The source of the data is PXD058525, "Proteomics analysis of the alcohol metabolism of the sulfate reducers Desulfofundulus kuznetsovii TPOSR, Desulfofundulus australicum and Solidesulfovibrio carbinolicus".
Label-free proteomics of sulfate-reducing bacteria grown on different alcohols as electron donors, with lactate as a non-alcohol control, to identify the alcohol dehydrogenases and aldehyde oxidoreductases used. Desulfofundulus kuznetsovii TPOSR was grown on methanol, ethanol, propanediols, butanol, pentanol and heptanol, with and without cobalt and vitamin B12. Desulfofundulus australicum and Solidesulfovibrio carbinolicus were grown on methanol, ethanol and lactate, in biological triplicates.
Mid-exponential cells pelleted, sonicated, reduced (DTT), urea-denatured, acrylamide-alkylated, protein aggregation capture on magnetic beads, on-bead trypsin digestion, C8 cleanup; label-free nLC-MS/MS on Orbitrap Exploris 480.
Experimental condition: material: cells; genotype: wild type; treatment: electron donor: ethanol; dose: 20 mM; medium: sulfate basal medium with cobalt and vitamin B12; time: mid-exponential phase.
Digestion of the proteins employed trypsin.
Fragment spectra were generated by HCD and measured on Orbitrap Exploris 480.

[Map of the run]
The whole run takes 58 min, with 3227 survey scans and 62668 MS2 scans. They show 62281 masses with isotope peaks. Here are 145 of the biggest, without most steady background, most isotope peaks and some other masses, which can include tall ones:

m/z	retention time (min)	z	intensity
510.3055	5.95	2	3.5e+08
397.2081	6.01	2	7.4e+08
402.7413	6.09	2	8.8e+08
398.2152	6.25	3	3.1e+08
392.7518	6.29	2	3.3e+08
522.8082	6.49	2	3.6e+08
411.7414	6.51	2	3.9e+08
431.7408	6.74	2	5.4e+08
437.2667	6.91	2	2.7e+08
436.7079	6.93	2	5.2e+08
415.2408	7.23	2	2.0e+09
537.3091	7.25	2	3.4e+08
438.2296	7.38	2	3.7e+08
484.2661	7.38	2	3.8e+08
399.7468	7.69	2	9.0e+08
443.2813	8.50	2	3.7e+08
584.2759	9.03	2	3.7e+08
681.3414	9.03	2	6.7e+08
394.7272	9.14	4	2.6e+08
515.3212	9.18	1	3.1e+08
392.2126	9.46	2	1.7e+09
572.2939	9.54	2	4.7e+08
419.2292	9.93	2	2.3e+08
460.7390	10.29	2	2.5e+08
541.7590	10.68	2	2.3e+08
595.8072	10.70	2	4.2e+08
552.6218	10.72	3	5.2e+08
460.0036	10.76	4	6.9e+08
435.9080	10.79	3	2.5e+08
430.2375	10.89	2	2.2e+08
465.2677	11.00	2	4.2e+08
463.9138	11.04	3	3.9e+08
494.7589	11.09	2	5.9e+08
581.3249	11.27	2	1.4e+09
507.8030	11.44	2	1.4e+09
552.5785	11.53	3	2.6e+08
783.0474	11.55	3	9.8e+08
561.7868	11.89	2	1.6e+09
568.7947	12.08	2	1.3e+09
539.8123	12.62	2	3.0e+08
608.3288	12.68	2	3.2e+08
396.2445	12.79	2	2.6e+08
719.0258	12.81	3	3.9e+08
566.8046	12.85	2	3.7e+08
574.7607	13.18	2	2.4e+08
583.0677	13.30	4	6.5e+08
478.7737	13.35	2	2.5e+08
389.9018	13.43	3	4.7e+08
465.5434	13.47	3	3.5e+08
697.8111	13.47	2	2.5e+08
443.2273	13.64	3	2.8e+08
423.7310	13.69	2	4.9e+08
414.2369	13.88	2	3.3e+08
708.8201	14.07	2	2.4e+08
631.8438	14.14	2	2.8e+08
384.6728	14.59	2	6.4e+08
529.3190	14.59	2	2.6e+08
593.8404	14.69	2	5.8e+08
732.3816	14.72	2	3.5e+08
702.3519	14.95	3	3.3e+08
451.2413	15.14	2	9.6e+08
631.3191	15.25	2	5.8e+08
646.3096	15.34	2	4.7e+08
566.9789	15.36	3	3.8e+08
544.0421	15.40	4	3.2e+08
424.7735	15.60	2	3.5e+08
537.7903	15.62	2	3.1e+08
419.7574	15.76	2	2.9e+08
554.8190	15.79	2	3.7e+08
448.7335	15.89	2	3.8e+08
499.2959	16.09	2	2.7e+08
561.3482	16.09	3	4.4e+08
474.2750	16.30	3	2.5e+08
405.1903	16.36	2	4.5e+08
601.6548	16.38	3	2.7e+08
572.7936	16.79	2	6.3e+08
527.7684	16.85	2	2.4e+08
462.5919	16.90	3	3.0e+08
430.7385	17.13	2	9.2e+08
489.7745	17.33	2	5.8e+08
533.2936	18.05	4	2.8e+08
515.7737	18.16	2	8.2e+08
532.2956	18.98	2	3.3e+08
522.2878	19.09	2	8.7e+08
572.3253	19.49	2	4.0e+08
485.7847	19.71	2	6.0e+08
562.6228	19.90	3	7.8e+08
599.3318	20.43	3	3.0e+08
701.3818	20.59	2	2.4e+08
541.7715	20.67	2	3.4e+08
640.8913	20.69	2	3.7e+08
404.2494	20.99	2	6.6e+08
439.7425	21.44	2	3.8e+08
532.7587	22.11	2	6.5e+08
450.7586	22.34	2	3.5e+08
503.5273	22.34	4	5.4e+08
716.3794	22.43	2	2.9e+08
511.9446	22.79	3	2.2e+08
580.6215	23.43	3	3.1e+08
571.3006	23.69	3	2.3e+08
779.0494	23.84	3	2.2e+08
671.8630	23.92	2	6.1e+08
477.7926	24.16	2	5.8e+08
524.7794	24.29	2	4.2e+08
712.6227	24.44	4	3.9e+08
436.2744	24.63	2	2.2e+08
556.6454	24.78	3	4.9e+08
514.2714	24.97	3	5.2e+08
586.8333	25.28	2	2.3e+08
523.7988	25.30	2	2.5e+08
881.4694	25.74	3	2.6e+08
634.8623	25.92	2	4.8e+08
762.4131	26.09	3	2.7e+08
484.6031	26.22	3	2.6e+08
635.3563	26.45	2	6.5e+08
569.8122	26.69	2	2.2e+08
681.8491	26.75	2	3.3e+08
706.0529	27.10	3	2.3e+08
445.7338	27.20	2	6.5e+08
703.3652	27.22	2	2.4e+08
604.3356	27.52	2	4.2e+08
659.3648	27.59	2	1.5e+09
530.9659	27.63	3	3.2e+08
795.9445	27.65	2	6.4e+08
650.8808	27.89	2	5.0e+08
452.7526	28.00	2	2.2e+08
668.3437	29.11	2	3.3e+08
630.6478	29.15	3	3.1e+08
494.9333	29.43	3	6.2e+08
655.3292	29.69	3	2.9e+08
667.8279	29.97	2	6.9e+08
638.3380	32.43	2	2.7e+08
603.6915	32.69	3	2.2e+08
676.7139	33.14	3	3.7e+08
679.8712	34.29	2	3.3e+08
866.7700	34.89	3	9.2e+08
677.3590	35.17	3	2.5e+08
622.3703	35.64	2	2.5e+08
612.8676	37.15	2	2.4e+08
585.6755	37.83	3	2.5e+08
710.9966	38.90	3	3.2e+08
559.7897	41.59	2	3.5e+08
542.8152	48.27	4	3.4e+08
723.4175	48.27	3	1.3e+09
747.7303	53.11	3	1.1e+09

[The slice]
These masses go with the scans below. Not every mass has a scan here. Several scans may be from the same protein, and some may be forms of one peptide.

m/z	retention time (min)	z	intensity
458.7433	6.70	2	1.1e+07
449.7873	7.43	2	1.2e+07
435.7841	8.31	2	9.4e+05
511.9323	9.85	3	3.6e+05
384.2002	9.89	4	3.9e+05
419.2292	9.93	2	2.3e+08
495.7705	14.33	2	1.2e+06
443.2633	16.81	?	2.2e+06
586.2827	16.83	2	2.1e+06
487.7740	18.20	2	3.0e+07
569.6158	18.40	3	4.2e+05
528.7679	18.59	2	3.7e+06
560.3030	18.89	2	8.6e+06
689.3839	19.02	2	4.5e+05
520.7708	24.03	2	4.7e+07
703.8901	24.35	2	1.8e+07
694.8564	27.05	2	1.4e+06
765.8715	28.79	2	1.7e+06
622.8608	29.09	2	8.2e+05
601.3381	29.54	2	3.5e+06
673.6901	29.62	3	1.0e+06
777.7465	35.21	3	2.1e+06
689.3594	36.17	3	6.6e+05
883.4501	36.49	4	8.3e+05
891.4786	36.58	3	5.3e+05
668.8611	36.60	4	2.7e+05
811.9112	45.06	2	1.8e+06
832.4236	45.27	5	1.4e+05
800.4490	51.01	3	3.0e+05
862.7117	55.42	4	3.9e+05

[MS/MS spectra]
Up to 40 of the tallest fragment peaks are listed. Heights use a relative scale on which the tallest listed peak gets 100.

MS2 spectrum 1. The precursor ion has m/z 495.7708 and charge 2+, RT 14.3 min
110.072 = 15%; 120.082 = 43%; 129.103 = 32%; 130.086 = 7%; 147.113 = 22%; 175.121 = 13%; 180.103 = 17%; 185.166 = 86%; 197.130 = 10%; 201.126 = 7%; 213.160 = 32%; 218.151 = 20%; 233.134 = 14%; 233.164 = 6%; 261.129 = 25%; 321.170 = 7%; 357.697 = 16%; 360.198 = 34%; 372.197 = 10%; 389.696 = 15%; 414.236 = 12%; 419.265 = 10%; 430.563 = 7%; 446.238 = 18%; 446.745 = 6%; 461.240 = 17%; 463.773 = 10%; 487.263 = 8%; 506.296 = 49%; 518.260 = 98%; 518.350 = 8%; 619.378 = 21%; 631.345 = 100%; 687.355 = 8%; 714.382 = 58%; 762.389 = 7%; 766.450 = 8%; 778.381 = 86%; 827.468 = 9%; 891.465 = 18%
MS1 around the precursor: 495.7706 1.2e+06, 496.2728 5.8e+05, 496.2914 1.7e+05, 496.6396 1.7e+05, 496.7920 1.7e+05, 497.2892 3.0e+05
Proposed peptide: VLM(ox)IGGGEAK, 0.99
From: Large ribosomal subunit protein bL21 (rplU, A0A4P6HMB0, Solidesulfovibrio carbinolicus)
Ion assignments: y1-H2O = 129.103 | y1-NH3 = 130.086 | y1 = 147.113 | a2 = 185.166 | y2-NH3 = 201.126 | b2 = 213.160 | y2 = 218.151 | internal LM(ox)-CO = 233.134 | internal LM(ox) = 261.129 | y8-CH4SO++ = 357.697 | b3 = 360.198 | y8++ = 389.696 | y9-CH4SO++ = 414.236 | y9++ = 446.238 | y5 = 461.240 | prec-CH4SO++ = 463.773 | prec-NH3++ = 487.263 | y6 = 518.260 | y7 = 631.345 | y8-CH4SO = 714.382 | y8 = 778.381 | y9-CH4SO = 827.468 | y9 = 891.465

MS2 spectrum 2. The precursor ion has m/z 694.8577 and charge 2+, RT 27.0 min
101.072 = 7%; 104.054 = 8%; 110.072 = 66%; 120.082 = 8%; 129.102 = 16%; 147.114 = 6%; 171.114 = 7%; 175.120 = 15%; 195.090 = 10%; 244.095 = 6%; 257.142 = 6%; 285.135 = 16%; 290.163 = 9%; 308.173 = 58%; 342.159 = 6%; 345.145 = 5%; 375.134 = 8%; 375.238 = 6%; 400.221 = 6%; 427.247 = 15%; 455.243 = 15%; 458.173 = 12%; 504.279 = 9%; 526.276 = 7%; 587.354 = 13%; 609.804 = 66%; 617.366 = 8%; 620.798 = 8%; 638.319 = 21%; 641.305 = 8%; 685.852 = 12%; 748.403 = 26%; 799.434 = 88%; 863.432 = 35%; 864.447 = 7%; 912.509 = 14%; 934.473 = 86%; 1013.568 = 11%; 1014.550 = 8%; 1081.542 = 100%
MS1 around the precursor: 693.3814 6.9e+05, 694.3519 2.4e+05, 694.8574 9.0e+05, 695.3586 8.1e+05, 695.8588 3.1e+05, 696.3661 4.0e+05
Proposed peptide: LGHFADMIETVR, 0.99
From: Phosphate regulon transcriptional regulatory protein PhoB (C3Y92_19090, A0A4P6HSV1, Solidesulfovibrio carbinolicus)
Ion assignments: M immonium = 104.054 | H immonium = 110.072 | F immonium = 120.082 | b2 = 171.114 | y1 = 175.120 | internal GH = 195.090 | internal HF-CO = 257.142 | internal HF = 285.135 | b3-H2O = 290.163 | b3 = 308.173 | internal GHF = 342.159 | y3 = 375.238 | a4 = 427.247 | b4 = 455.243 | y4 = 504.279 | b5 = 526.276 | y10++ = 609.804 | y5 = 617.366 | y11++ = 638.319 | b6 = 641.305 | prec-H2O++ = 685.852 | y6 = 748.403 | y7 = 863.432 | y8 = 934.473 | y9 = 1081.542
Probable second peptide in the scan: MDQTLPDIEAVR [z=2] - b3 = 375.134 | y5 = 587.354 | y7 = 799.434 | y9 = 1013.568

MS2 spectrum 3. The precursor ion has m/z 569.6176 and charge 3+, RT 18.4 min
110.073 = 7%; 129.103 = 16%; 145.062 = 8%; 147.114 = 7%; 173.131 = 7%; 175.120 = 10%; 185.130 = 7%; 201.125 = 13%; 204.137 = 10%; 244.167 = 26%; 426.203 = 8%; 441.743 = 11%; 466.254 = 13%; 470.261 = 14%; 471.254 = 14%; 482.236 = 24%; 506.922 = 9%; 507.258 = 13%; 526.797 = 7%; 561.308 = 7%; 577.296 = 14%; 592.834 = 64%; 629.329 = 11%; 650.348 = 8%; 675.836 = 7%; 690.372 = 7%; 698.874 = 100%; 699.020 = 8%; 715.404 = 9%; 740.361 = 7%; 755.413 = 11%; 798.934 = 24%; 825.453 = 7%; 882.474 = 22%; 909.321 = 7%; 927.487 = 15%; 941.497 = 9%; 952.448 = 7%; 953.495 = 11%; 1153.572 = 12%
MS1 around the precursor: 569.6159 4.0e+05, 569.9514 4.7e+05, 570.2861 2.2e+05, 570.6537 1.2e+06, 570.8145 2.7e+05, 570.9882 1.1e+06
Proposed peptide: none found

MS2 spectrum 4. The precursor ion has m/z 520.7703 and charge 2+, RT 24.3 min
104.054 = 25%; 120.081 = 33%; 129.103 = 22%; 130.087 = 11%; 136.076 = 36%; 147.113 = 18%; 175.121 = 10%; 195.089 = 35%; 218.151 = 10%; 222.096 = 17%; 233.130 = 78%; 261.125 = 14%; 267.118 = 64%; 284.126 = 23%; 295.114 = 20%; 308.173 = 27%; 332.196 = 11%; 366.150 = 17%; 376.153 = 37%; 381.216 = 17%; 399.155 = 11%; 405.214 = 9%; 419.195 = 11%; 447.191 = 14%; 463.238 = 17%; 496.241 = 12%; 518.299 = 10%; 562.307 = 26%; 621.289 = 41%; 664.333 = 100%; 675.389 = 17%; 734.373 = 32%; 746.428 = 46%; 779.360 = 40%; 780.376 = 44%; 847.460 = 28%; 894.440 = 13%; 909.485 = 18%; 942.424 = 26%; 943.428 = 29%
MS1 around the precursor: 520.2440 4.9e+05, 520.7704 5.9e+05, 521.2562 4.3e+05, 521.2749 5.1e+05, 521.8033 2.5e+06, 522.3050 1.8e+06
Proposed peptide: MYAIVMAGGK, 0.99
From: Large ribosomal subunit protein bL21 (rplU, A0A4P6HMB0, Solidesulfovibrio carbinolicus)
Ion assignments: M immonium = 104.054 | y1-H2O = 129.103 | y1-NH3 = 130.087 | Y immonium = 136.076 | y1 = 147.113 | a2 = 267.118 | b2 = 295.114 | y4 = 332.196 | b3 = 366.150 | y5 = 463.238 | y6 = 562.307 | y7 = 675.389 | y8 = 746.428 | b7 = 780.376 | b9 = 894.440 | y9 = 909.485

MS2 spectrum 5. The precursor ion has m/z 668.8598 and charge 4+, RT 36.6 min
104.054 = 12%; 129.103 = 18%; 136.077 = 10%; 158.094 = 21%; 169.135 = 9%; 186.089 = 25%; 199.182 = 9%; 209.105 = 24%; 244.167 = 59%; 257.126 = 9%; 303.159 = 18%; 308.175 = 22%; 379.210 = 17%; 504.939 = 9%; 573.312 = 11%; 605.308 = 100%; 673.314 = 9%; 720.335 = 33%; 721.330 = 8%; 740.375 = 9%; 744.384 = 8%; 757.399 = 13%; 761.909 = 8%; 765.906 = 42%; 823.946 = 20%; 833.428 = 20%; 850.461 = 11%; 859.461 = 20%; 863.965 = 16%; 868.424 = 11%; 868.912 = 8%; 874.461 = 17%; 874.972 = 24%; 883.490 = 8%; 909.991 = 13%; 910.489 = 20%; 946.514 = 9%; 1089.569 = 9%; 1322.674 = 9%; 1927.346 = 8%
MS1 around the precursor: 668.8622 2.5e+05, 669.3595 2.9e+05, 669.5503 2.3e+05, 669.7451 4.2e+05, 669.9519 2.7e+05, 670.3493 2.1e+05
Proposed peptide: AHVAMYLFRPSVTGPVLLDPEGFR, 0.90
From: Branched-chain amino acid ABC transporter substrate-binding protein (C3Y92_07870, A0A4P6HMG3, Solidesulfovibrio carbinolicus)
Ion assignments: M immonium = 104.054 | Y immonium = 136.077 | y1-NH3 = 158.094 | b2 = 209.105 | y5++ = 303.159 | b3 = 308.175 | b4 = 379.210 | y5 = 605.308 | b6 = 673.314 | y6 = 720.335 | b14-NH3++ = 757.399 | b14++ = 765.906 | y7 = 833.428 | b16++ = 863.965 | y8 = 946.514 | b9 = 1089.569

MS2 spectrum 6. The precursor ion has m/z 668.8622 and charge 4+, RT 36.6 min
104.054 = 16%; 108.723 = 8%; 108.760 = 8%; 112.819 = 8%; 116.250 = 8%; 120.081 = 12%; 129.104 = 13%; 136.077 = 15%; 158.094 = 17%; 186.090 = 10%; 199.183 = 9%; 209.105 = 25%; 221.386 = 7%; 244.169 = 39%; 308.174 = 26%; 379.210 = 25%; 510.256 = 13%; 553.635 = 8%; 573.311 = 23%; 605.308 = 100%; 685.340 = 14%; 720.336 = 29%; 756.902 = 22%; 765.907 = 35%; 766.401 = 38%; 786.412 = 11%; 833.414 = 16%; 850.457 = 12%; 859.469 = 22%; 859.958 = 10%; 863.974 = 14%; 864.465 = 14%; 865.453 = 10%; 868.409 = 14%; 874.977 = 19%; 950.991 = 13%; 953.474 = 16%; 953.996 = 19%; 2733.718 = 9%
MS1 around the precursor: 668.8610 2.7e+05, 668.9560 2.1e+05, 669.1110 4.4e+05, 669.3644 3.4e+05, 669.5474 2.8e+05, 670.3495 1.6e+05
The same precursor as scan 5 and at about the same time. The peaks in common include scan 5's b2, b3, b4, b14++, b16++, y5, y6 and y7.
Proposed peptide: AHVAMYLFRPSVTGPVLLDPEGFR, 0.90
From: Branched-chain amino acid ABC transporter substrate-binding protein (C3Y92_07870, A0A4P6HMG3, Solidesulfovibrio carbinolicus)
Ion assignments: M immonium = 104.054 | F immonium = 120.081 | Y immonium = 136.077 | y1-NH3 = 158.094 | b2 = 209.105 | b3 = 308.174 | b4 = 379.210 | b5 = 510.256 | y5 = 605.308 | y6 = 720.336 | b14-H2O++ = 756.902 | b14++ = 765.907 | b7 = 786.412 | y7 = 833.414 | b16++ = 863.974

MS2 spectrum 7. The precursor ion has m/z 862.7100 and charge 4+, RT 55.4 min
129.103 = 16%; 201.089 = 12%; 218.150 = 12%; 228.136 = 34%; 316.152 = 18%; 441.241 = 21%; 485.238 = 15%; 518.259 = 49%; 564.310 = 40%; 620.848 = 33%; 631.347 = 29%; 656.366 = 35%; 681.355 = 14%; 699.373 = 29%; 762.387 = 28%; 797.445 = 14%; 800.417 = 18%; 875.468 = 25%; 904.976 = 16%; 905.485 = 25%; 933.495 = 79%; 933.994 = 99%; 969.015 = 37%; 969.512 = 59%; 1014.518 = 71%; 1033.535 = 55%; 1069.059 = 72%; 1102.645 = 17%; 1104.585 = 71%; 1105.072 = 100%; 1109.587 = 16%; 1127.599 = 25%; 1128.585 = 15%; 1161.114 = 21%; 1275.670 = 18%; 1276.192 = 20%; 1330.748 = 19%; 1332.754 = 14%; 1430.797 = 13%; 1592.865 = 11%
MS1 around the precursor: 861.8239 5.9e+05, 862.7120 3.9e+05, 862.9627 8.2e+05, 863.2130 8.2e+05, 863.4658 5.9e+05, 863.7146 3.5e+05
Relative to scan 1, the neutral mass is about 2457.28 Da heavier. Shared peaks include scan 1's y2, y6 and y7.
Proposed peptide: VQEGATITVDLLAAEAGSEYVLDKVLMIGGGEAK, 0.99
From: Large ribosomal subunit protein bL21 (rplU, A0A4P6HMB0, Solidesulfovibrio carbinolicus)
Ion assignments: y1-H2O = 129.103 | internal AE = 201.089 | y2 = 218.150 | b2 = 228.136 | internal TVD = 316.152 | b5 = 485.238 | y6 = 518.259 | y7 = 631.347 | b7-H2O = 681.355 | b7 = 699.373 | y8 = 762.387 | b8 = 800.417 | y9 = 875.468 | y17++ = 904.976 | y17++ isotope = 905.485 | y18++ = 933.495 | y18++ isotope = 933.994 | y19++ = 969.015 | y19++ isotope = 969.512 | b10 = 1014.518 | y20++ = 1033.535 | y21++ = 1069.059 | y11 = 1102.645 | y22++ = 1104.585 | b11-H2O = 1109.587 | b11 = 1127.599 | y23++ = 1161.114 | y13 = 1330.748 | y15 = 1592.865

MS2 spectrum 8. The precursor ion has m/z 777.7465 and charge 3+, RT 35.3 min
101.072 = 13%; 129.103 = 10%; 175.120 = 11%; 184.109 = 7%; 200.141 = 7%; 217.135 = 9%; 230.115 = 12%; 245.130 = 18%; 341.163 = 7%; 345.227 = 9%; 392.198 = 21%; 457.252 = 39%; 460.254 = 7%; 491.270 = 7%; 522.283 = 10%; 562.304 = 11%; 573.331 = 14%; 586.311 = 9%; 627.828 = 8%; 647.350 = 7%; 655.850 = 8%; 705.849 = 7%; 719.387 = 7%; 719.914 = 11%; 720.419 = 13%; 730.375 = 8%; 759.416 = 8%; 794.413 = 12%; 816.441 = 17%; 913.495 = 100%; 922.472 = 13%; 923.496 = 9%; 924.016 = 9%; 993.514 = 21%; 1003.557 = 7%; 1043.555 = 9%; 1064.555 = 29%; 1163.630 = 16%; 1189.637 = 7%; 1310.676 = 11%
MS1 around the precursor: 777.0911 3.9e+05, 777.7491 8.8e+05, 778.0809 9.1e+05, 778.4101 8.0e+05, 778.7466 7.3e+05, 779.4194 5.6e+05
Proposed peptide: AGTPLDVHVIDATQPGWLDAVR, 0.90
From: Branched-chain amino acid ABC transporter substrate-binding protein (C3Y92_07870, A0A4P6HMG3, Solidesulfovibrio carbinolicus)
Ion assignments: a2 = 101.072 | y1 = 175.120 | b3 = 230.115 | internal PGW = 341.163 | y3 = 345.227 | y8++ = 457.252 | y4 = 460.254 | internal PLDVH = 562.304 | b12-H2O++ = 586.311 | y6 = 759.416 | y7 = 816.441 | y8 = 913.495 | b10 = 1003.557 | b12 = 1189.637

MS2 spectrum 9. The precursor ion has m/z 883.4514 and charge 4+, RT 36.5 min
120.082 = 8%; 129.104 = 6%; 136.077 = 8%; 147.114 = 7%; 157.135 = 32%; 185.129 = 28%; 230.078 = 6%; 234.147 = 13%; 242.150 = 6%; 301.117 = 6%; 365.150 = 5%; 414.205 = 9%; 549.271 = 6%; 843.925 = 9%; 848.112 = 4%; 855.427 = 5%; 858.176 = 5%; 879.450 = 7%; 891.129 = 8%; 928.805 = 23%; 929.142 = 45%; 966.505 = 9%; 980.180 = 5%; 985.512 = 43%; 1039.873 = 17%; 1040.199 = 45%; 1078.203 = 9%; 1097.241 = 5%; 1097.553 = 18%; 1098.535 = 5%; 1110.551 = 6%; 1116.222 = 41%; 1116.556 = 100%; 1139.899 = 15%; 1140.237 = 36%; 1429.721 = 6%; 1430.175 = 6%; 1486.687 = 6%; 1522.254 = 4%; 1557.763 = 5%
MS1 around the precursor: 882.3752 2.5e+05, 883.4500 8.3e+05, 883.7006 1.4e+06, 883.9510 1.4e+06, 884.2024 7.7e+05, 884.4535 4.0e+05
Proposed peptide: LAGGDYGINQFAVLRPGDRYGQTMGDAFALAASK, 0.90
From: Branched-chain amino acid ABC transporter substrate-binding protein (C3Y92_07870, A0A4P6HMG3, Solidesulfovibrio carbinolicus)
Ion assignments: F immonium = 120.082 | y1-H2O = 129.104 | Y immonium = 136.077 | y1 = 147.114 | a2 = 157.135 | b2 = 185.129 | internal GGD = 230.078 | y2 = 234.147 | b3 = 242.150 | internal AGGD = 301.117 | b5 = 414.205 | y16++ = 843.925 | y24+++ = 848.112 | y26+++ = 928.805 | y26+++ isotope = 929.142 | y27+++ = 966.505 | y28+++ = 985.512 | y29+++ = 1039.873 | y29+++ isotope = 1040.199 | y30+++ = 1078.203 | y32+++ = 1116.222 | y32+++ isotope = 1116.556 | y33+++ = 1139.899 | y33+++ isotope = 1140.237

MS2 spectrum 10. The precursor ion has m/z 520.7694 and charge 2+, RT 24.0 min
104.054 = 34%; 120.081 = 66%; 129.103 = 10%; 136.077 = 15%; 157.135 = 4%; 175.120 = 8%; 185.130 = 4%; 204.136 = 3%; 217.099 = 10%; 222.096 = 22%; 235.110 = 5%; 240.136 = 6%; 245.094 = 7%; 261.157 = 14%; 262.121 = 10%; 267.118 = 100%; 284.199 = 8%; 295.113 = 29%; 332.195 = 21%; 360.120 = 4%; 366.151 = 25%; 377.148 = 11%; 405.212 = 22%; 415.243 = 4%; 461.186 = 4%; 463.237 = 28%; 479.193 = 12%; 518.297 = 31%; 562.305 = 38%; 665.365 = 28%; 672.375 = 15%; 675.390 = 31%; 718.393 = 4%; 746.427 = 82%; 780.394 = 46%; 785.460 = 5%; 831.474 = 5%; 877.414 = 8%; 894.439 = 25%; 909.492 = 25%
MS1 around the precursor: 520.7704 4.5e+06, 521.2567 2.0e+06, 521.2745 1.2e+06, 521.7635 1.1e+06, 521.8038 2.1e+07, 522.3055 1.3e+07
The same precursor as scan 4 and at about the same time. The peaks in common include that scan's b2, b3, y4, y5, y6, y7, y8 and y9.
Proposed peptide: MYAIVMAGGK, 0.99
From: Large ribosomal subunit protein bL21 (rplU, A0A4P6HMB0, Solidesulfovibrio carbinolicus)
Ion assignments: M immonium = 104.054 | y1-H2O = 129.103 | Y immonium = 136.077 | internal AI-CO = 157.135 | internal AI = 185.130 | y2 = 204.136 | internal YA = 235.110 | y3 = 261.157 | a2 = 267.118 | internal AIV = 284.199 | b2 = 295.113 | y4 = 332.195 | b3 = 366.151 | internal AIVM = 415.243 | y5 = 463.237 | y6 = 562.305 | y7 = 675.390 | y8 = 746.427 | y9 = 909.492
Probable second peptide in the scan: FNDFITER [z=2] - y1 = 175.120 | b2 = 262.121 | b3 = 377.148 | y3 = 405.212 | y4 = 518.297 | y5 = 665.365 | y6 = 780.394 | y7 = 894.439

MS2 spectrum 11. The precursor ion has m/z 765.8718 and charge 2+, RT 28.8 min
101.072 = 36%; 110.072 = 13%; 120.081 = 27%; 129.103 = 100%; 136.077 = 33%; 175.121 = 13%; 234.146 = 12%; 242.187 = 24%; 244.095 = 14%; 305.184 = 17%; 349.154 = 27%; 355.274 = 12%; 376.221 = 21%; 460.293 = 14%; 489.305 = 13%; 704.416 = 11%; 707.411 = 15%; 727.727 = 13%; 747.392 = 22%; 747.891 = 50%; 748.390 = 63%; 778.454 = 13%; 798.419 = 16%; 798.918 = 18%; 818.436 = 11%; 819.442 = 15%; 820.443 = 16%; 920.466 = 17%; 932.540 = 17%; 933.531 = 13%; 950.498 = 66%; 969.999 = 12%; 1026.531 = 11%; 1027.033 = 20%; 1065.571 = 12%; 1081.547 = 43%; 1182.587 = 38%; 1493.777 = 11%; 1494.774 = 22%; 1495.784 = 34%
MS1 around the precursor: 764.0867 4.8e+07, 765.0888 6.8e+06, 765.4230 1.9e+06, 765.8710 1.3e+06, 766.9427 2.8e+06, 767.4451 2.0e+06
Proposed peptide: YGQTMGDAFALAASK, 0.99
From: Branched-chain amino acid ABC transporter substrate-binding protein (C3Y92_07870, A0A4P6HMG3, Solidesulfovibrio carbinolicus)
Ion assignments: Q immonium = 101.072 | F immonium = 120.081 | y1-H2O = 129.103 | Y immonium = 136.077 | y2 = 234.146 | internal GDA = 244.095 | y3 = 305.184 | b3 = 349.154 | y4 = 376.221 | y5 = 489.305 | y7 = 707.411 | y8 = 778.454 | y10 = 950.498 | y11 = 1081.547 | y12 = 1182.587

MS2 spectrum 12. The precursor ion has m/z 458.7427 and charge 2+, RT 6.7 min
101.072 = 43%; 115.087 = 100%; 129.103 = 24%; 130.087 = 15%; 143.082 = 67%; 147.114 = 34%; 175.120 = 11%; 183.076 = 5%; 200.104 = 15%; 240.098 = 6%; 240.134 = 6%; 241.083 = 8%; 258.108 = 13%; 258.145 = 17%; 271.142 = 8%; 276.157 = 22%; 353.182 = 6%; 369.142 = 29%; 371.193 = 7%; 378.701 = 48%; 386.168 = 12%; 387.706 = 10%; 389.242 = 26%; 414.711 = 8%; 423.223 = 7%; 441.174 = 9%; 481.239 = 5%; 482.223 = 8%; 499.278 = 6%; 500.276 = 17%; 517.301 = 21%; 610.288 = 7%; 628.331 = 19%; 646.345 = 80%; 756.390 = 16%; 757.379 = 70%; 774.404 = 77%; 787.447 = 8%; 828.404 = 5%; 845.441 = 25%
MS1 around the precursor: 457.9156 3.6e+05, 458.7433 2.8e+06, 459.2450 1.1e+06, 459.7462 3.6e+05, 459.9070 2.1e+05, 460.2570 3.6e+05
Proposed peptide: AAQEQLEK, 0.99
From: Branched-chain amino acid ABC transporter substrate-binding protein (C3Y92_07870, A0A4P6HMG3, Solidesulfovibrio carbinolicus)
Ion assignments: Q immonium = 101.072 | a2 = 115.087 | y1-H2O = 129.103 | y1-NH3 = 130.087 | b2 = 143.082 | y1 = 147.114 | internal AQ = 200.104 | internal QE-H2O = 240.098 | internal QE = 258.108 | y2-H2O = 258.145 | b3 = 271.142 | y2 = 276.157 | internal EQL-H2O = 353.182 | internal EQL = 371.193 | y6-H2O++ = 378.701 | internal QEQ = 386.168 | y6++ = 387.706 | y3 = 389.242 | y7-NH3++ = 414.711 | y7++ = 423.223 | y4-NH3 = 500.276 | y4 = 517.301 | y5-H2O = 628.331 | y5 = 646.345 | y6-H2O = 756.390 | y6-NH3 = 757.379 | y6 = 774.404 | y7 = 845.441

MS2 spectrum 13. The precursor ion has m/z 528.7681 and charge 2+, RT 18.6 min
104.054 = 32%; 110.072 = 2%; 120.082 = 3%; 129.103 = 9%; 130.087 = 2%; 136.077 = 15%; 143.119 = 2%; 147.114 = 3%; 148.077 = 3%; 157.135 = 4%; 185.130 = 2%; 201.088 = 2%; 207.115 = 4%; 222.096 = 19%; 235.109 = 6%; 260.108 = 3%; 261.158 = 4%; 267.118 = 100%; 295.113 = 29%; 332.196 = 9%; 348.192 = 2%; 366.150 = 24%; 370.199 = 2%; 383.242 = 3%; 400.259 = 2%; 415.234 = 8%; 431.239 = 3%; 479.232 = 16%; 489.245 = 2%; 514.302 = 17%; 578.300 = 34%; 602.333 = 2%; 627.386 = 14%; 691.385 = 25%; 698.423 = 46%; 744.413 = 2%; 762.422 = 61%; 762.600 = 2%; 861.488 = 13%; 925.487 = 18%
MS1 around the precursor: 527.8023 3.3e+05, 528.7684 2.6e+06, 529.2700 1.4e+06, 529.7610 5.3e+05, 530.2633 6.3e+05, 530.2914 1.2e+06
Compared with scan 4, this peptide measures about 16.00 Da heavier. Recurring here: that scan's b2, b3, y1 and y4. Shifted by that mass: scan 4's y7 to 691.385, y8 to 762.422, y9 to 925.487.
Proposed peptide: MYAIVM(ox)AGGK, 0.99
From: Large ribosomal subunit protein bL21 (rplU, A0A4P6HMB0, Solidesulfovibrio carbinolicus)
Ion assignments: M immonium = 104.054 | y1-H2O = 129.103 | y1-NH3 = 130.087 | Y immonium = 136.077 | y1 = 147.114 | internal AI-CO = 157.135 | internal AI = 185.130 | internal YA-CO = 207.115 | internal YA = 235.109 | y3 = 261.158 | a2 = 267.118 | b2 = 295.113 | y4 = 332.196 | internal YAI = 348.192 | b3 = 366.150 | y5-CH4SO = 415.234 | b4 = 479.232 | y6-CH4SO = 514.302 | b5 = 578.300 | y7-CH4SO = 627.386 | y7 = 691.385 | y8-CH4SO = 698.423 | y8 = 762.422 | y9-CH4SO = 861.488 | y9 = 925.487

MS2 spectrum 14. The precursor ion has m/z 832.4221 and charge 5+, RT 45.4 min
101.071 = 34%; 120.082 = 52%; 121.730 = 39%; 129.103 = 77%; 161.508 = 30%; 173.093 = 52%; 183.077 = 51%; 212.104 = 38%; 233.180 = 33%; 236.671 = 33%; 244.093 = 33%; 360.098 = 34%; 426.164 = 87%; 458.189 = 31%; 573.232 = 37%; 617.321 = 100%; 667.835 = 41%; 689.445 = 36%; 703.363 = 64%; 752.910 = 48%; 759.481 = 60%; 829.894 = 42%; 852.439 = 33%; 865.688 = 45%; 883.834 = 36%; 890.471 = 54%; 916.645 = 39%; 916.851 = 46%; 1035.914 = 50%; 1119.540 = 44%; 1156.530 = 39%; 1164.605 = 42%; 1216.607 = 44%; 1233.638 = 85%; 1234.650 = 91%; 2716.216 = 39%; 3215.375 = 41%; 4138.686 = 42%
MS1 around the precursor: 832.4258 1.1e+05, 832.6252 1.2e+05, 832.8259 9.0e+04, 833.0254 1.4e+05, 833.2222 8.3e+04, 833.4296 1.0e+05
Proposed peptide: none found

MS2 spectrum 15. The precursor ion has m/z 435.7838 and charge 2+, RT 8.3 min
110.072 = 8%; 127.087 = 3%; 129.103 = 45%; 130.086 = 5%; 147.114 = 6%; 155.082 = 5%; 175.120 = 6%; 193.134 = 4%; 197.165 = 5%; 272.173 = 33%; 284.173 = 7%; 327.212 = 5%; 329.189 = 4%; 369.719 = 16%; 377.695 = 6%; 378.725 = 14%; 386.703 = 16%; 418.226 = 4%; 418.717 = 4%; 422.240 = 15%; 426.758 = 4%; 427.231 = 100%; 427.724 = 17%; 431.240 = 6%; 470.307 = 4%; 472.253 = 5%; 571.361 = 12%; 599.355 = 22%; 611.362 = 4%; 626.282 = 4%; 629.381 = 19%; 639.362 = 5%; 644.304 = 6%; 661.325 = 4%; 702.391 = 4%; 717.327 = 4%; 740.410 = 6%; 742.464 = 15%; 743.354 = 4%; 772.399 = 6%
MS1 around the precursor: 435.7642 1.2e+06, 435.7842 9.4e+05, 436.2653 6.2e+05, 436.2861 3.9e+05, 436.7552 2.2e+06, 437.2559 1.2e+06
Proposed peptide: KIVVFHK, 0.90
From: Large ribosomal subunit protein bL21 (rplU, A0A4P6HMB0, Solidesulfovibrio carbinolicus)
Ion assignments: H immonium = 110.072 | y1-H2O = 129.103 | y1-NH3 = 130.086 | y1 = 147.114 | y2 = 284.173 | y3 = 431.240 | y5 = 629.381 | y6 = 742.464

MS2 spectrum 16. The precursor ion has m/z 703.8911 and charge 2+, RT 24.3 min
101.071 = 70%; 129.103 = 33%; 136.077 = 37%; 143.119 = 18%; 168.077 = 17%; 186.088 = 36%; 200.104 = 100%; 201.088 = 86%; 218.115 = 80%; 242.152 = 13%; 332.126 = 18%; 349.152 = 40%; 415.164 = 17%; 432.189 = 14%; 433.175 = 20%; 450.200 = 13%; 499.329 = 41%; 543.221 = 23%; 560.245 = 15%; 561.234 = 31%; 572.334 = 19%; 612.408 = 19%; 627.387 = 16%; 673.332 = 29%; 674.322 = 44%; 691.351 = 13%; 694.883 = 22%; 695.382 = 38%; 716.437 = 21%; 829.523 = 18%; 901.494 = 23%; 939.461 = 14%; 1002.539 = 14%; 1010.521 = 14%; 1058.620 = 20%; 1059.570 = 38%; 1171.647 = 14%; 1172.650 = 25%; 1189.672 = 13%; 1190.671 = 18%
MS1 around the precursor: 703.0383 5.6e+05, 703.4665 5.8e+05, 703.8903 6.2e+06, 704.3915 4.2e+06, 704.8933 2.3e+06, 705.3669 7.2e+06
Proposed peptide: QGYTQLKVTGIQA, 0.99
From: Large ribosomal subunit protein bL21 (rplU, A0A4P6HMB0, Solidesulfovibrio carbinolicus)
Ion assignments: a1 = 101.071 | Y immonium = 136.077 | b2-H2O = 168.077 | b2 = 186.088 | y2-H2O = 200.104 | y2-NH3 = 201.088 | y2 = 218.115 | internal QL = 242.152 | b3-NH3 = 332.126 | b3 = 349.152 | b4-H2O = 432.189 | b4-NH3 = 433.175 | b4 = 450.200 | b5-H2O = 560.245 | b5-NH3 = 561.234 | b6-H2O = 673.332 | b6-NH3 = 674.322 | b6 = 691.351 | prec-H2O++ = 694.883 | prec-NH3++ = 695.382 | y7 = 716.437 | y8 = 829.523 | b8-NH3 = 901.494 | b9-NH3 = 1002.539 | y10 = 1058.620 | b10-NH3 = 1059.570 | b11-H2O = 1171.647 | b11-NH3 = 1172.650 | b11 = 1189.672 | b11 isotope = 1190.671

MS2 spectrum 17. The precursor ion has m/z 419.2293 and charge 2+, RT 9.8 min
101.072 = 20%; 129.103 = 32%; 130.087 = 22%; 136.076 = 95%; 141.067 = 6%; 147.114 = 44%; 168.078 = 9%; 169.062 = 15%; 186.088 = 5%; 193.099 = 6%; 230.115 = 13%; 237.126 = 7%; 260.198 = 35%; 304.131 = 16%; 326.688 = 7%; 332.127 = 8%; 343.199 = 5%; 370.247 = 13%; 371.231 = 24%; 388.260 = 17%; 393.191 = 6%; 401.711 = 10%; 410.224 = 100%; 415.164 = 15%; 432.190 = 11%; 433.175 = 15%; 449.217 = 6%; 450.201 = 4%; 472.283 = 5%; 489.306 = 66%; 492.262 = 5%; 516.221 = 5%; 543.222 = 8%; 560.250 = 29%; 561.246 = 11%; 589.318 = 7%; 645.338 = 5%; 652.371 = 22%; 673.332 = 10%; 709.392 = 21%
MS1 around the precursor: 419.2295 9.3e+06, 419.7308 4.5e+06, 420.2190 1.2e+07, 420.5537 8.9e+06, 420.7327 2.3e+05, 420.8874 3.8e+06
Against scan 16, this peptide measures about 569.32 Da lighter. Shared peaks include scan 16's b2 and b4. Moved by the same mass: scan 16's y7 to 147.114 (y1 here), y8 to 260.198 (y2 here), y10 to 489.306 (y4 here).
Proposed peptide: QGYTQLK, 0.99
From: Large ribosomal subunit protein bL21 (rplU, A0A4P6HMB0, Solidesulfovibrio carbinolicus)
Ion assignments: a1 = 101.072 | y1-H2O = 129.103 | y1-NH3 = 130.087 | Y immonium = 136.076 | y1 = 147.114 | b2-H2O = 168.078 | b2-NH3 = 169.062 | b2 = 186.088 | internal TQ = 230.115 | y2 = 260.198 | y5++ = 326.688 | b3-NH3 = 332.127 | internal TQL = 343.199 | y3-H2O = 370.247 | y3-NH3 = 371.231 | y3 = 388.260 | prec-H2O++ = 410.224 | b4-H2O = 432.190 | b4-NH3 = 433.175 | b4 = 450.201 | y4-NH3 = 472.283 | y4 = 489.306 | b5-H2O = 560.250 | y5 = 652.371 | b6-H2O = 673.332 | y6 = 709.392

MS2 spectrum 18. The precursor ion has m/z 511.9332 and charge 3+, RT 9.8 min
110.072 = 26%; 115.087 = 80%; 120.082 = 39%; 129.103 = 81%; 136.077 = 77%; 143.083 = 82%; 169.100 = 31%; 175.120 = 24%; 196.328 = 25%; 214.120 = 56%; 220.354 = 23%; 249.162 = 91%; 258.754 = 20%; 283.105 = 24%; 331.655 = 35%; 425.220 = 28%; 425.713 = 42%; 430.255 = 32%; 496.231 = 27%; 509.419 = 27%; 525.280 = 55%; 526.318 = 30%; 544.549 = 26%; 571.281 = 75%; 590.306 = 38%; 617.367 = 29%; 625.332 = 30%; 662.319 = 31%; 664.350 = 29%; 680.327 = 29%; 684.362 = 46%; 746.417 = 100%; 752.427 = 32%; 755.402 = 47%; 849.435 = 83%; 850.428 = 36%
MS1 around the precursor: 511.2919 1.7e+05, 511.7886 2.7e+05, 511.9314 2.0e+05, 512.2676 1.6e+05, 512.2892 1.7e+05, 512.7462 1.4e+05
Proposed peptide: SRHDPSVALGHMAR, 0.90
From: DUF86 domain-containing protein (C3Y92_06300, A0A4P6HI96, Solidesulfovibrio carbinolicus)
Ion assignments: H immonium = 110.072 | y1 = 175.120 | b6-H2O++ = 331.655 | b8++ = 425.713 | b4 = 496.231 | y5 = 571.281 | b13++ = 680.327 | y6 = 684.362 | y7 = 755.402 | b8 = 850.428

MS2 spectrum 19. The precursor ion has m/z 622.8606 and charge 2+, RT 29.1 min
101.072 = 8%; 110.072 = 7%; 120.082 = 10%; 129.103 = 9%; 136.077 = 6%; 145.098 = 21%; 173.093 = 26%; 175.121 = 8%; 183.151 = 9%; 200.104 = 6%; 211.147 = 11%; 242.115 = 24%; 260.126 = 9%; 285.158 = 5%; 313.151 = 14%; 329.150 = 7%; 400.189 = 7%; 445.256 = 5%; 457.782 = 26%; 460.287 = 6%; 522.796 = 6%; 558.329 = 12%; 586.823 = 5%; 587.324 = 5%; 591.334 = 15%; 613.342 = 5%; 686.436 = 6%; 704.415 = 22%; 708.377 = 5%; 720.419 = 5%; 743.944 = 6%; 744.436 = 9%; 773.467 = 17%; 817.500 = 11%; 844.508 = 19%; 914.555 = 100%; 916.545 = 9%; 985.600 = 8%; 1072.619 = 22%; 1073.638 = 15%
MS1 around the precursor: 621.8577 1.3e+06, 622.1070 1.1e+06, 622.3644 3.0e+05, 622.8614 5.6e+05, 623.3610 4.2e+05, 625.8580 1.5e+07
Proposed peptide: TASAPIIMLTAR, 0.99
From: Phosphate regulon transcriptional regulatory protein PhoB (C3Y92_19090, A0A4P6HSV1, Solidesulfovibrio carbinolicus)
Ion assignments: a2 = 145.098 | b2 = 173.093 | y1 = 175.121 | internal PI-CO = 183.151 | internal PI = 211.147 | b3-H2O = 242.115 | b3 = 260.126 | b4-H2O = 313.151 | y8++ = 457.782 | y4 = 460.287 | y5 = 591.334 | y6 = 704.415 | y7 = 817.500 | y8 = 914.555 | y9 = 985.600 | y10 = 1072.619

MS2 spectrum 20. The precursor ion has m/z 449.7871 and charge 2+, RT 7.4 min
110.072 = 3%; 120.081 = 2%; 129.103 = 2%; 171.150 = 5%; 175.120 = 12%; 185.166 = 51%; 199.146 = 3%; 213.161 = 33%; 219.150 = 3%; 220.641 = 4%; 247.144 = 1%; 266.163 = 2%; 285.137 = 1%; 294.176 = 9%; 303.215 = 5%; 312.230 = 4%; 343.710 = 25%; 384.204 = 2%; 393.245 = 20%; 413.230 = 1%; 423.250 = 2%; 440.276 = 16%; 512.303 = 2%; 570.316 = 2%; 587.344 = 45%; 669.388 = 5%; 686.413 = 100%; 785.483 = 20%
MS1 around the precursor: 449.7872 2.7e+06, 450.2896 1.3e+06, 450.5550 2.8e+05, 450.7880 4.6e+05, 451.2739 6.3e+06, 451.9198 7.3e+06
Proposed peptide: IVVFHKR, 0.99
From: Large ribosomal subunit protein bL21 (rplU, A0A4P6HMB0, Solidesulfovibrio carbinolicus)
Ion assignments: H immonium = 110.072 | F immonium = 120.081 | internal VV-CO = 171.150 | y1 = 175.120 | a2 = 185.166 | internal VV = 199.146 | b2 = 213.161 | internal VF-CO = 219.150 | internal VF = 247.144 | internal HK = 266.163 | internal FH = 285.137 | y4++ = 294.176 | y2 = 303.215 | b3 = 312.230 | y5++ = 343.710 | internal VFH = 384.204 | y6++ = 393.245 | internal FHK = 413.230 | y3-NH3 = 423.250 | y3 = 440.276 | internal VFHK = 512.303 | y4-NH3 = 570.316 | y4 = 587.344 | y5-NH3 = 669.388 | y5 = 686.413 | y6 = 785.483

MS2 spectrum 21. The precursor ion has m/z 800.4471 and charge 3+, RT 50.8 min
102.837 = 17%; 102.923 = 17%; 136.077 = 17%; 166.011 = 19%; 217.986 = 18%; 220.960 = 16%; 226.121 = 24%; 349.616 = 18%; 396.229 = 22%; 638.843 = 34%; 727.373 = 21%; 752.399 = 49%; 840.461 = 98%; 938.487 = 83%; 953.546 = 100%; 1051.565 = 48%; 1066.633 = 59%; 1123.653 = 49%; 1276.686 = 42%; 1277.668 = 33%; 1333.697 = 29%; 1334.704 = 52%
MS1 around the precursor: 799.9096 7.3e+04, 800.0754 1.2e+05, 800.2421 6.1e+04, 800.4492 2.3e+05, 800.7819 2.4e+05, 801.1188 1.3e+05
Proposed peptide: NRVEDLLILGPQLWTEALYR, 0.90
From: Branched-chain amino acid ABC transporter substrate-binding protein (C3Y92_07870, A0A4P6HMG3, Solidesulfovibrio carbinolicus)
Ion assignments: Y immonium = 136.077 | internal PQ = 226.121 | internal LGPQ = 396.229 | y10++ = 638.843 | b6 = 727.373 | y6 = 752.399 | b7 = 840.461 | y7 = 938.487 | b8 = 953.546 | y8 = 1051.565 | b9 = 1066.633 | b10 = 1123.653 | y10 = 1276.686 | y11 = 1333.697

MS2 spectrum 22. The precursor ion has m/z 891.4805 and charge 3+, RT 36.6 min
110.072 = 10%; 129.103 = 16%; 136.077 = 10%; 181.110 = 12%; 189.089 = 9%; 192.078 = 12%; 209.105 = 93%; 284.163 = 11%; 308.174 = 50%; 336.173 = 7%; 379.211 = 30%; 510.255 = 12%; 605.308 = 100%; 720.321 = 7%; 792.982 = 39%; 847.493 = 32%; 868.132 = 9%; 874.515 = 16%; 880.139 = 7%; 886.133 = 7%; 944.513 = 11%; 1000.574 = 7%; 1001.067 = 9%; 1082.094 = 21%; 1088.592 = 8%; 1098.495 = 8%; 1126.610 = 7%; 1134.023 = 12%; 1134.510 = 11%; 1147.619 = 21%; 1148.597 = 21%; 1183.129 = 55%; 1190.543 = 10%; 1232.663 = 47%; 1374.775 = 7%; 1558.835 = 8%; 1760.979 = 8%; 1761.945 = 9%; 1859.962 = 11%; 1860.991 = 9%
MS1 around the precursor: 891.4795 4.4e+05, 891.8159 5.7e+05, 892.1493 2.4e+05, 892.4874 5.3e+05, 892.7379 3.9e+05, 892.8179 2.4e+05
Same neutral mass as scan 6, at another charge and at about the same time. The peaks in common include scan 6's b2, b3, b4, b5 and y5.
Proposed peptide: AHVAMYLFRPSVTGPVLLDPEGFR, 0.90
From: Branched-chain amino acid ABC transporter substrate-binding protein (C3Y92_07870, A0A4P6HMG3, Solidesulfovibrio carbinolicus)
Ion assignments: H immonium = 110.072 | Y immonium = 136.077 | a2 = 181.110 | b2 = 209.105 | internal PSV = 284.163 | b3 = 308.174 | b4 = 379.211 | b5 = 510.255 | y5 = 605.308 | y19++ = 1082.094 | b21++ = 1147.619 | y21++ = 1183.129 | y22++ = 1232.663

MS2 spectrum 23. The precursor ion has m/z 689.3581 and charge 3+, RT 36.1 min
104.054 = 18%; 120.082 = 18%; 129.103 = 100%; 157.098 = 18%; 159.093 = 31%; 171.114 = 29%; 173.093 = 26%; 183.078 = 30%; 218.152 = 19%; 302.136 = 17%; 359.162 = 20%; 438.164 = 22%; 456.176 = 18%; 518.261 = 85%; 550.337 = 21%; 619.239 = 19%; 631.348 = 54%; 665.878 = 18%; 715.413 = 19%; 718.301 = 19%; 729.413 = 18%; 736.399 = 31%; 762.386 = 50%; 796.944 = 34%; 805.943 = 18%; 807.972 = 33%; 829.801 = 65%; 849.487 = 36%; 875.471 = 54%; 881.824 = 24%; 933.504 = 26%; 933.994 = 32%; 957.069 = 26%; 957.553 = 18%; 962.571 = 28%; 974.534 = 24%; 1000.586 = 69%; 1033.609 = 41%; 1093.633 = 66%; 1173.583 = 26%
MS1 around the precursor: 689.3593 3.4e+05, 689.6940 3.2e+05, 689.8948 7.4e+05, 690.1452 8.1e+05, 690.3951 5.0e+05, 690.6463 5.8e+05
Compared with scan 7, this peptide measures about 1381.76 Da lighter. Recurring here: that scan's y2, y6, y7, y8 and y9.
Proposed peptide: EAGSEYVLDKVLMIGGGEAK, 0.99
From: Large ribosomal subunit protein bL21 (rplU, A0A4P6HMB0, Solidesulfovibrio carbinolicus)
Ion assignments: M immonium = 104.054 | y1-H2O = 129.103 | internal IG = 171.114 | a2 = 173.093 | b2-H2O = 183.078 | y2 = 218.152 | b5-H2O = 456.176 | y6 = 518.261 | b6-H2O = 619.239 | y7 = 631.348 | y13++ = 665.878 | y14++ = 715.413 | y8 = 762.386 | y15++ = 796.944 | y9 = 875.471 | y10 = 974.534 | b11-H2O = 1173.583

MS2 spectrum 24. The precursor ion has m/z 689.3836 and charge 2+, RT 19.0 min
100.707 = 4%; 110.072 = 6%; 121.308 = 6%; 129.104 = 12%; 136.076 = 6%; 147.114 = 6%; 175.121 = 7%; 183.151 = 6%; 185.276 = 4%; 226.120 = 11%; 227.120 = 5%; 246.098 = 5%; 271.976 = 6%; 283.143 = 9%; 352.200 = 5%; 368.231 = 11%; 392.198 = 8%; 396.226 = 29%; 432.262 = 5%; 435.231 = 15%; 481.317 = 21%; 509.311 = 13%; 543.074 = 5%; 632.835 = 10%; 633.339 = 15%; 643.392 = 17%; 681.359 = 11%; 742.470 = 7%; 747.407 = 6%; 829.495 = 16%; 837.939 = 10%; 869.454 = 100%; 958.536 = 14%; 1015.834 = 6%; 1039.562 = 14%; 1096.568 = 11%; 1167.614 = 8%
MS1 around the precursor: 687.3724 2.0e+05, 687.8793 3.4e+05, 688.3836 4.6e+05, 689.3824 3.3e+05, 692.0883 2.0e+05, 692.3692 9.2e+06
Proposed peptide: LPQGLPPQDVSAR, 0.99
From: Branched-chain amino acid ABC transporter substrate-binding protein (C3Y92_07870, A0A4P6HMG3, Solidesulfovibrio carbinolicus)
Ion assignments: y1 = 175.121 | a2 = 183.151 | internal PQ = 226.120 | internal PQG = 283.143 | a4 = 368.231 | b4 = 396.226 | y4 = 432.262 | y8++ = 435.231 | a5 = 481.317 | b5 = 509.311 | y12++ = 632.835 | y12++ isotope = 633.339 | y8 = 869.454 | y10 = 1039.562 | y11 = 1167.614

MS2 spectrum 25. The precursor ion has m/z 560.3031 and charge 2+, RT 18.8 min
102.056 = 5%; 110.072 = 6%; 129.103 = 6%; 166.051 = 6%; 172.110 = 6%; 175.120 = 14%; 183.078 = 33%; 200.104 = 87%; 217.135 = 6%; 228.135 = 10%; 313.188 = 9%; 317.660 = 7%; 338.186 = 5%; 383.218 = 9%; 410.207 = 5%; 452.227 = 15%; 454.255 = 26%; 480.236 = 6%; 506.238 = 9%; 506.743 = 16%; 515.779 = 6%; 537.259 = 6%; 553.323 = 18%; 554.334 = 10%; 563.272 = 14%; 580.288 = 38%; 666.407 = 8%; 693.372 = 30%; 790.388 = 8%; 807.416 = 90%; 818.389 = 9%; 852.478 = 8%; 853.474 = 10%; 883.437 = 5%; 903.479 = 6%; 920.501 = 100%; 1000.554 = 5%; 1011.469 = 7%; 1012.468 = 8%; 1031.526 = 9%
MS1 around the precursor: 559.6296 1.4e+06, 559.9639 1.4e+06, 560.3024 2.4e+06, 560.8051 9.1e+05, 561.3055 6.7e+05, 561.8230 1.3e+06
Proposed peptide: AQINIQNYR, 0.99
From: Branched-chain amino acid ABC transporter substrate-binding protein (C3Y92_07870, A0A4P6HMG3, Solidesulfovibrio carbinolicus)
Ion assignments: a2 = 172.110 | y1 = 175.120 | b2-NH3 = 183.078 | b2 = 200.104 | internal IN = 228.135 | b3 = 313.188 | y2 = 338.186 | b4-NH3 = 410.207 | y3 = 452.227 | y4 = 580.288 | y5 = 693.372 | y6-NH3 = 790.388 | y6 = 807.416 | y7-NH3 = 903.479 | y7 = 920.501 | y8-NH3 = 1031.526
Probable second peptide in the scan: ARHDTPFGELVAAHR [z=3] - y3 = 383.218 | y4 = 454.255 | b4 = 480.236 | y5 = 553.323 | y6 = 666.407 | y8 = 852.478 | b9 = 1011.469

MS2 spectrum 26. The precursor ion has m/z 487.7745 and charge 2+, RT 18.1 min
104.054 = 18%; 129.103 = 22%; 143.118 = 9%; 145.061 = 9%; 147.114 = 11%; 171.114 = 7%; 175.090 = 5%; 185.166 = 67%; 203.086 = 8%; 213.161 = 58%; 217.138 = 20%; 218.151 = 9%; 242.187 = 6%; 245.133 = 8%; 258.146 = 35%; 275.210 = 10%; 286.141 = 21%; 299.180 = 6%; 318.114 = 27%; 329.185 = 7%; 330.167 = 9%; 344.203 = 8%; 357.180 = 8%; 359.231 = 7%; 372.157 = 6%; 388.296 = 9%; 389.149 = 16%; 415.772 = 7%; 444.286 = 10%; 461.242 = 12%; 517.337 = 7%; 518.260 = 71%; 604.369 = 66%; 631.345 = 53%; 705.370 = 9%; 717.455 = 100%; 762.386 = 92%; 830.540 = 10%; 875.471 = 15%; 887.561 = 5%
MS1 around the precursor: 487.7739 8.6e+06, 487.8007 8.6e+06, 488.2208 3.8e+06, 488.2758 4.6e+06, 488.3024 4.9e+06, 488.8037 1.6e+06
Against scan 1, this peptide measures about 15.99 Da lighter. Recurring here: that scan's b2, y1, y2, y5, y6 and y7. Moved by the same mass: that scan's b3 to 344.203, y8 to 762.386, y9 to 875.471.
Proposed peptide: VLMIGGGEAK, 0.99
From: Large ribosomal subunit protein bL21 (rplU, A0A4P6HMB0, Solidesulfovibrio carbinolicus)
Ion assignments: M immonium = 104.054 | y1-H2O = 129.103 | internal IG-CO = 143.118 | y1 = 147.114 | internal IG = 171.114 | a2 = 185.166 | b2 = 213.161 | internal LM-CO = 217.138 | y2 = 218.151 | internal LM = 245.133 | y3-H2O = 329.185 | y3-NH3 = 330.167 | b3 = 344.203 | y5 = 461.242 | y6 = 518.260 | y7 = 631.345 | y8 = 762.386 | y9 = 875.471
Probable second peptide in the scan: SGILSELKK [z=2] - b2 = 145.061 | b3 = 258.146 | y2 = 275.210 | y3 = 388.296 | y4 = 517.337 | y5 = 604.369 | y6 = 717.455 | y7 = 830.540 | y8 = 887.561

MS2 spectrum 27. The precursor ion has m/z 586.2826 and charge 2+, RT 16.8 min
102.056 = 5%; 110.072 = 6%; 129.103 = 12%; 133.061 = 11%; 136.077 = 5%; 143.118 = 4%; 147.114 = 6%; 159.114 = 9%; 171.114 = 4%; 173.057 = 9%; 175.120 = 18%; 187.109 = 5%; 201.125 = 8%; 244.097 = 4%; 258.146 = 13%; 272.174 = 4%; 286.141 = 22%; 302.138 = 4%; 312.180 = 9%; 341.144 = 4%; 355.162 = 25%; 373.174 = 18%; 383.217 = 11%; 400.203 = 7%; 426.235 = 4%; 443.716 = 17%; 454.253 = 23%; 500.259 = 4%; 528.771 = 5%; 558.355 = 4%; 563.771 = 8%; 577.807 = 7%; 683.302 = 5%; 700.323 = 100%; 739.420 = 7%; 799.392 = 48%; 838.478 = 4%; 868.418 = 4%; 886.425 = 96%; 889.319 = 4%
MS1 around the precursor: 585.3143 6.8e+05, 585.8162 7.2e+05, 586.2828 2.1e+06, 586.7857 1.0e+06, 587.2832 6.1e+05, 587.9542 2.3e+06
Proposed peptide: DGLSVDMAAHR, 0.99
From: Phosphate regulon transcriptional regulatory protein PhoB (C3Y92_19090, A0A4P6HSV1, Solidesulfovibrio carbinolicus)
Ion assignments: H immonium = 110.072 | internal GL-CO = 143.118 | internal SV-CO = 159.114 | internal GL = 171.114 | b2 = 173.057 | y1 = 175.120 | internal SV = 187.109 | internal LS = 201.125 | a3 = 258.146 | b3 = 286.141 | internal SVD = 302.138 | y2 = 312.180 | b4-H2O = 355.162 | b4 = 373.174 | y3 = 383.217 | y7++ = 400.203 | y8++ = 443.716 | y4 = 454.253 | y9++ = 500.259 | y10++ = 528.771 | y6-NH3 = 683.302 | y6 = 700.323 | y7 = 799.392 | y8-H2O = 868.418 | y8 = 886.425

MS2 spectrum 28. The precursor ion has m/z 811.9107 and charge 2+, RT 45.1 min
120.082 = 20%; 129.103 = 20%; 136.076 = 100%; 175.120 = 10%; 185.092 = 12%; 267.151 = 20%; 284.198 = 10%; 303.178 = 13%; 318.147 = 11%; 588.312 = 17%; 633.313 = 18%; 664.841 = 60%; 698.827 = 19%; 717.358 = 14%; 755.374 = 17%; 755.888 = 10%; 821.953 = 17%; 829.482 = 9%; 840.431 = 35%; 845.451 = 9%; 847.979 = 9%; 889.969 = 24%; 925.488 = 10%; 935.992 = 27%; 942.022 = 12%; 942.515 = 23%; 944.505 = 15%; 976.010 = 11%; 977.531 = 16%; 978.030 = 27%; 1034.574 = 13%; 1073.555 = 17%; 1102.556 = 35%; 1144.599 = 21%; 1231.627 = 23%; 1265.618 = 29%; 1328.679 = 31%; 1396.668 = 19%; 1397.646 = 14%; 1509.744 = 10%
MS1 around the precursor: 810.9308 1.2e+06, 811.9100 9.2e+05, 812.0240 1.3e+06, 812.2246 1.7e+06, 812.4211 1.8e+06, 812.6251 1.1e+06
Proposed peptide: FFPSAEDEIDALLR, 0.99
From: Branched-chain amino acid ABC transporter substrate-binding protein (C3Y92_07870, A0A4P6HMG3, Solidesulfovibrio carbinolicus)
Ion assignments: F immonium = 120.082 | y1 = 175.120 | a2 = 267.151 | y12++ = 664.841 | y7 = 829.482 | y8 = 944.505 | y9 = 1073.555 | y10 = 1144.599 | y11 = 1231.627 | y12 = 1328.679

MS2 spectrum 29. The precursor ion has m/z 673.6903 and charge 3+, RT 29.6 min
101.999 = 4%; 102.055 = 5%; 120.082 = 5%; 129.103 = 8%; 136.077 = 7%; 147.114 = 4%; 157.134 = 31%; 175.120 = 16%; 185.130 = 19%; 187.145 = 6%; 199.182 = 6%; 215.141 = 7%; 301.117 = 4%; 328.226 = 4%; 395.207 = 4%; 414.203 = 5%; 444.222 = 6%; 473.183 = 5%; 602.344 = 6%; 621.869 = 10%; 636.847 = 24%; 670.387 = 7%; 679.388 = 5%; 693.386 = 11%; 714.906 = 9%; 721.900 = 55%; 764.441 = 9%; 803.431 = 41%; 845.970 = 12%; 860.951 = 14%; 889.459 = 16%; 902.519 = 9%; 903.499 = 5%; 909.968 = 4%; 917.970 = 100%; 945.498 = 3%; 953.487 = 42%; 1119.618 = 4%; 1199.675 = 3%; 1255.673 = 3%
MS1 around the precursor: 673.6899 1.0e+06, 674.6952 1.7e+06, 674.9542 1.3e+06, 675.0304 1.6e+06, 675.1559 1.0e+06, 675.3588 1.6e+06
Proposed peptide: LAGGDYGINQFAVLRPGDR, 0.99
From: Branched-chain amino acid ABC transporter substrate-binding protein (C3Y92_07870, A0A4P6HMG3, Solidesulfovibrio carbinolicus)
Ion assignments: F immonium = 120.082 | Y immonium = 136.077 | a2 = 157.134 | y1 = 175.120 | b2 = 185.130 | internal AGGD = 301.117 | b5 = 414.203 | y4 = 444.222 | y11++ = 636.847 | y12++ = 693.386 | y13++ = 721.900 | y14++ = 803.431 | y15++ = 860.951 | y16++ = 889.459 | y17++ = 917.970 | y18++ = 953.487 | y11-NH3 = 1255.673

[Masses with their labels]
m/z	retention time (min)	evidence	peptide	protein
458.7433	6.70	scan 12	AAQEQLEK	Branched-chain amino acid ABC transporter substrate-binding protein (A0A4P6HMG3)
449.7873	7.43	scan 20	IVVFHKR	rplU
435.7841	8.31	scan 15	KIVVFHK	rplU
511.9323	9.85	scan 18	SRHDPSVALGHMAR	DUF86 domain-containing protein (A0A4P6HI96)
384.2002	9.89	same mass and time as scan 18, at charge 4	SRHDPSVALGHMAR	DUF86 domain-containing protein (A0A4P6HI96)
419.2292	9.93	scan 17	QGYTQLK	rplU
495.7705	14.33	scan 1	VLM(ox)IGGGEAK	rplU
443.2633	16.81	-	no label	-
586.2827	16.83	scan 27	DGLSVDMAAHR	Phosphate regulon transcriptional regulatory protein PhoB (A0A4P6HSV1)
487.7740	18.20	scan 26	VLMIGGGEAK	rplU
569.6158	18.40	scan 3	no label	-
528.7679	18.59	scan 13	MYAIVM(ox)AGGK	rplU
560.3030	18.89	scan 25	AQINIQNYR	Branched-chain amino acid ABC transporter substrate-binding protein (A0A4P6HMG3)
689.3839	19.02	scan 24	LPQGLPPQDVSAR	Branched-chain amino acid ABC transporter substrate-binding protein (A0A4P6HMG3)
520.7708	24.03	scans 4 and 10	MYAIVMAGGK	rplU
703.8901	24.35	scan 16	QGYTQLKVTGIQA	rplU
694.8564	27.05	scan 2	LGHFADMIETVR	Phosphate regulon transcriptional regulatory protein PhoB (A0A4P6HSV1)
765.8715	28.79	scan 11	YGQTMGDAFALAASK	Branched-chain amino acid ABC transporter substrate-binding protein (A0A4P6HMG3)
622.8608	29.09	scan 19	TASAPIIMLTAR	Phosphate regulon transcriptional regulatory protein PhoB (A0A4P6HSV1)
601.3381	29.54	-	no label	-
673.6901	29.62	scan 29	LAGGDYGINQFAVLRPGDR	Branched-chain amino acid ABC transporter substrate-binding protein (A0A4P6HMG3)
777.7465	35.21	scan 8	AGTPLDVHVIDATQPGWLDAVR	Branched-chain amino acid ABC transporter substrate-binding protein (A0A4P6HMG3)
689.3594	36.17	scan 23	EAGSEYVLDKVLMIGGGEAK	rplU
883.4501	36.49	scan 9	LAGGDYGINQFAVLRPGDRYGQTMGDAFALAASK	Branched-chain amino acid ABC transporter substrate-binding protein (A0A4P6HMG3)
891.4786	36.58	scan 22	AHVAMYLFRPSVTGPVLLDPEGFR	Branched-chain amino acid ABC transporter substrate-binding protein (A0A4P6HMG3)
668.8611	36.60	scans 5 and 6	AHVAMYLFRPSVTGPVLLDPEGFR	Branched-chain amino acid ABC transporter substrate-binding protein (A0A4P6HMG3)
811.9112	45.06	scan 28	FFPSAEDEIDALLR	Branched-chain amino acid ABC transporter substrate-binding protein (A0A4P6HMG3)
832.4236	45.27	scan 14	no label	-
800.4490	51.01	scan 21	NRVEDLLILGPQLWTEALYR	Branched-chain amino acid ABC transporter substrate-binding protein (A0A4P6HMG3)
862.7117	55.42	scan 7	VQEGATITVDLLAAEAGSEYVLDKVLMIGGGEAK	rplU

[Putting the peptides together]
- Scans 1, 4, 7, 10, 13, 15, 16, 17, 20, 23 and 26: 8 peptides of Large ribosomal subunit protein bL21 (rplU, A0A4P6HMB0, Solidesulfovibrio carbinolicus). These scans cover residues 1-10, 14-47, 70-77 and 90-102 of its 102 residues.
- Scans 2, 19 and 27: 3 peptides of Phosphate regulon transcriptional regulatory protein PhoB (C3Y92_19090, A0A4P6HSV1, Solidesulfovibrio carbinolicus). These scans cover residues 75-86, 137-147 and 208-219 of its 227 residues.
- Scans 5, 6, 8, 9, 11, 12, 21, 22, 24, 25, 28 and 29: 10 peptides of Branched-chain amino acid ABC transporter substrate-binding protein (C3Y92_07870, A0A4P6HMG3, Solidesulfovibrio carbinolicus). These scans cover residues 91-120, 171-218, 276-295, 301-309, 361-373 and 396-419 of its 492 residues.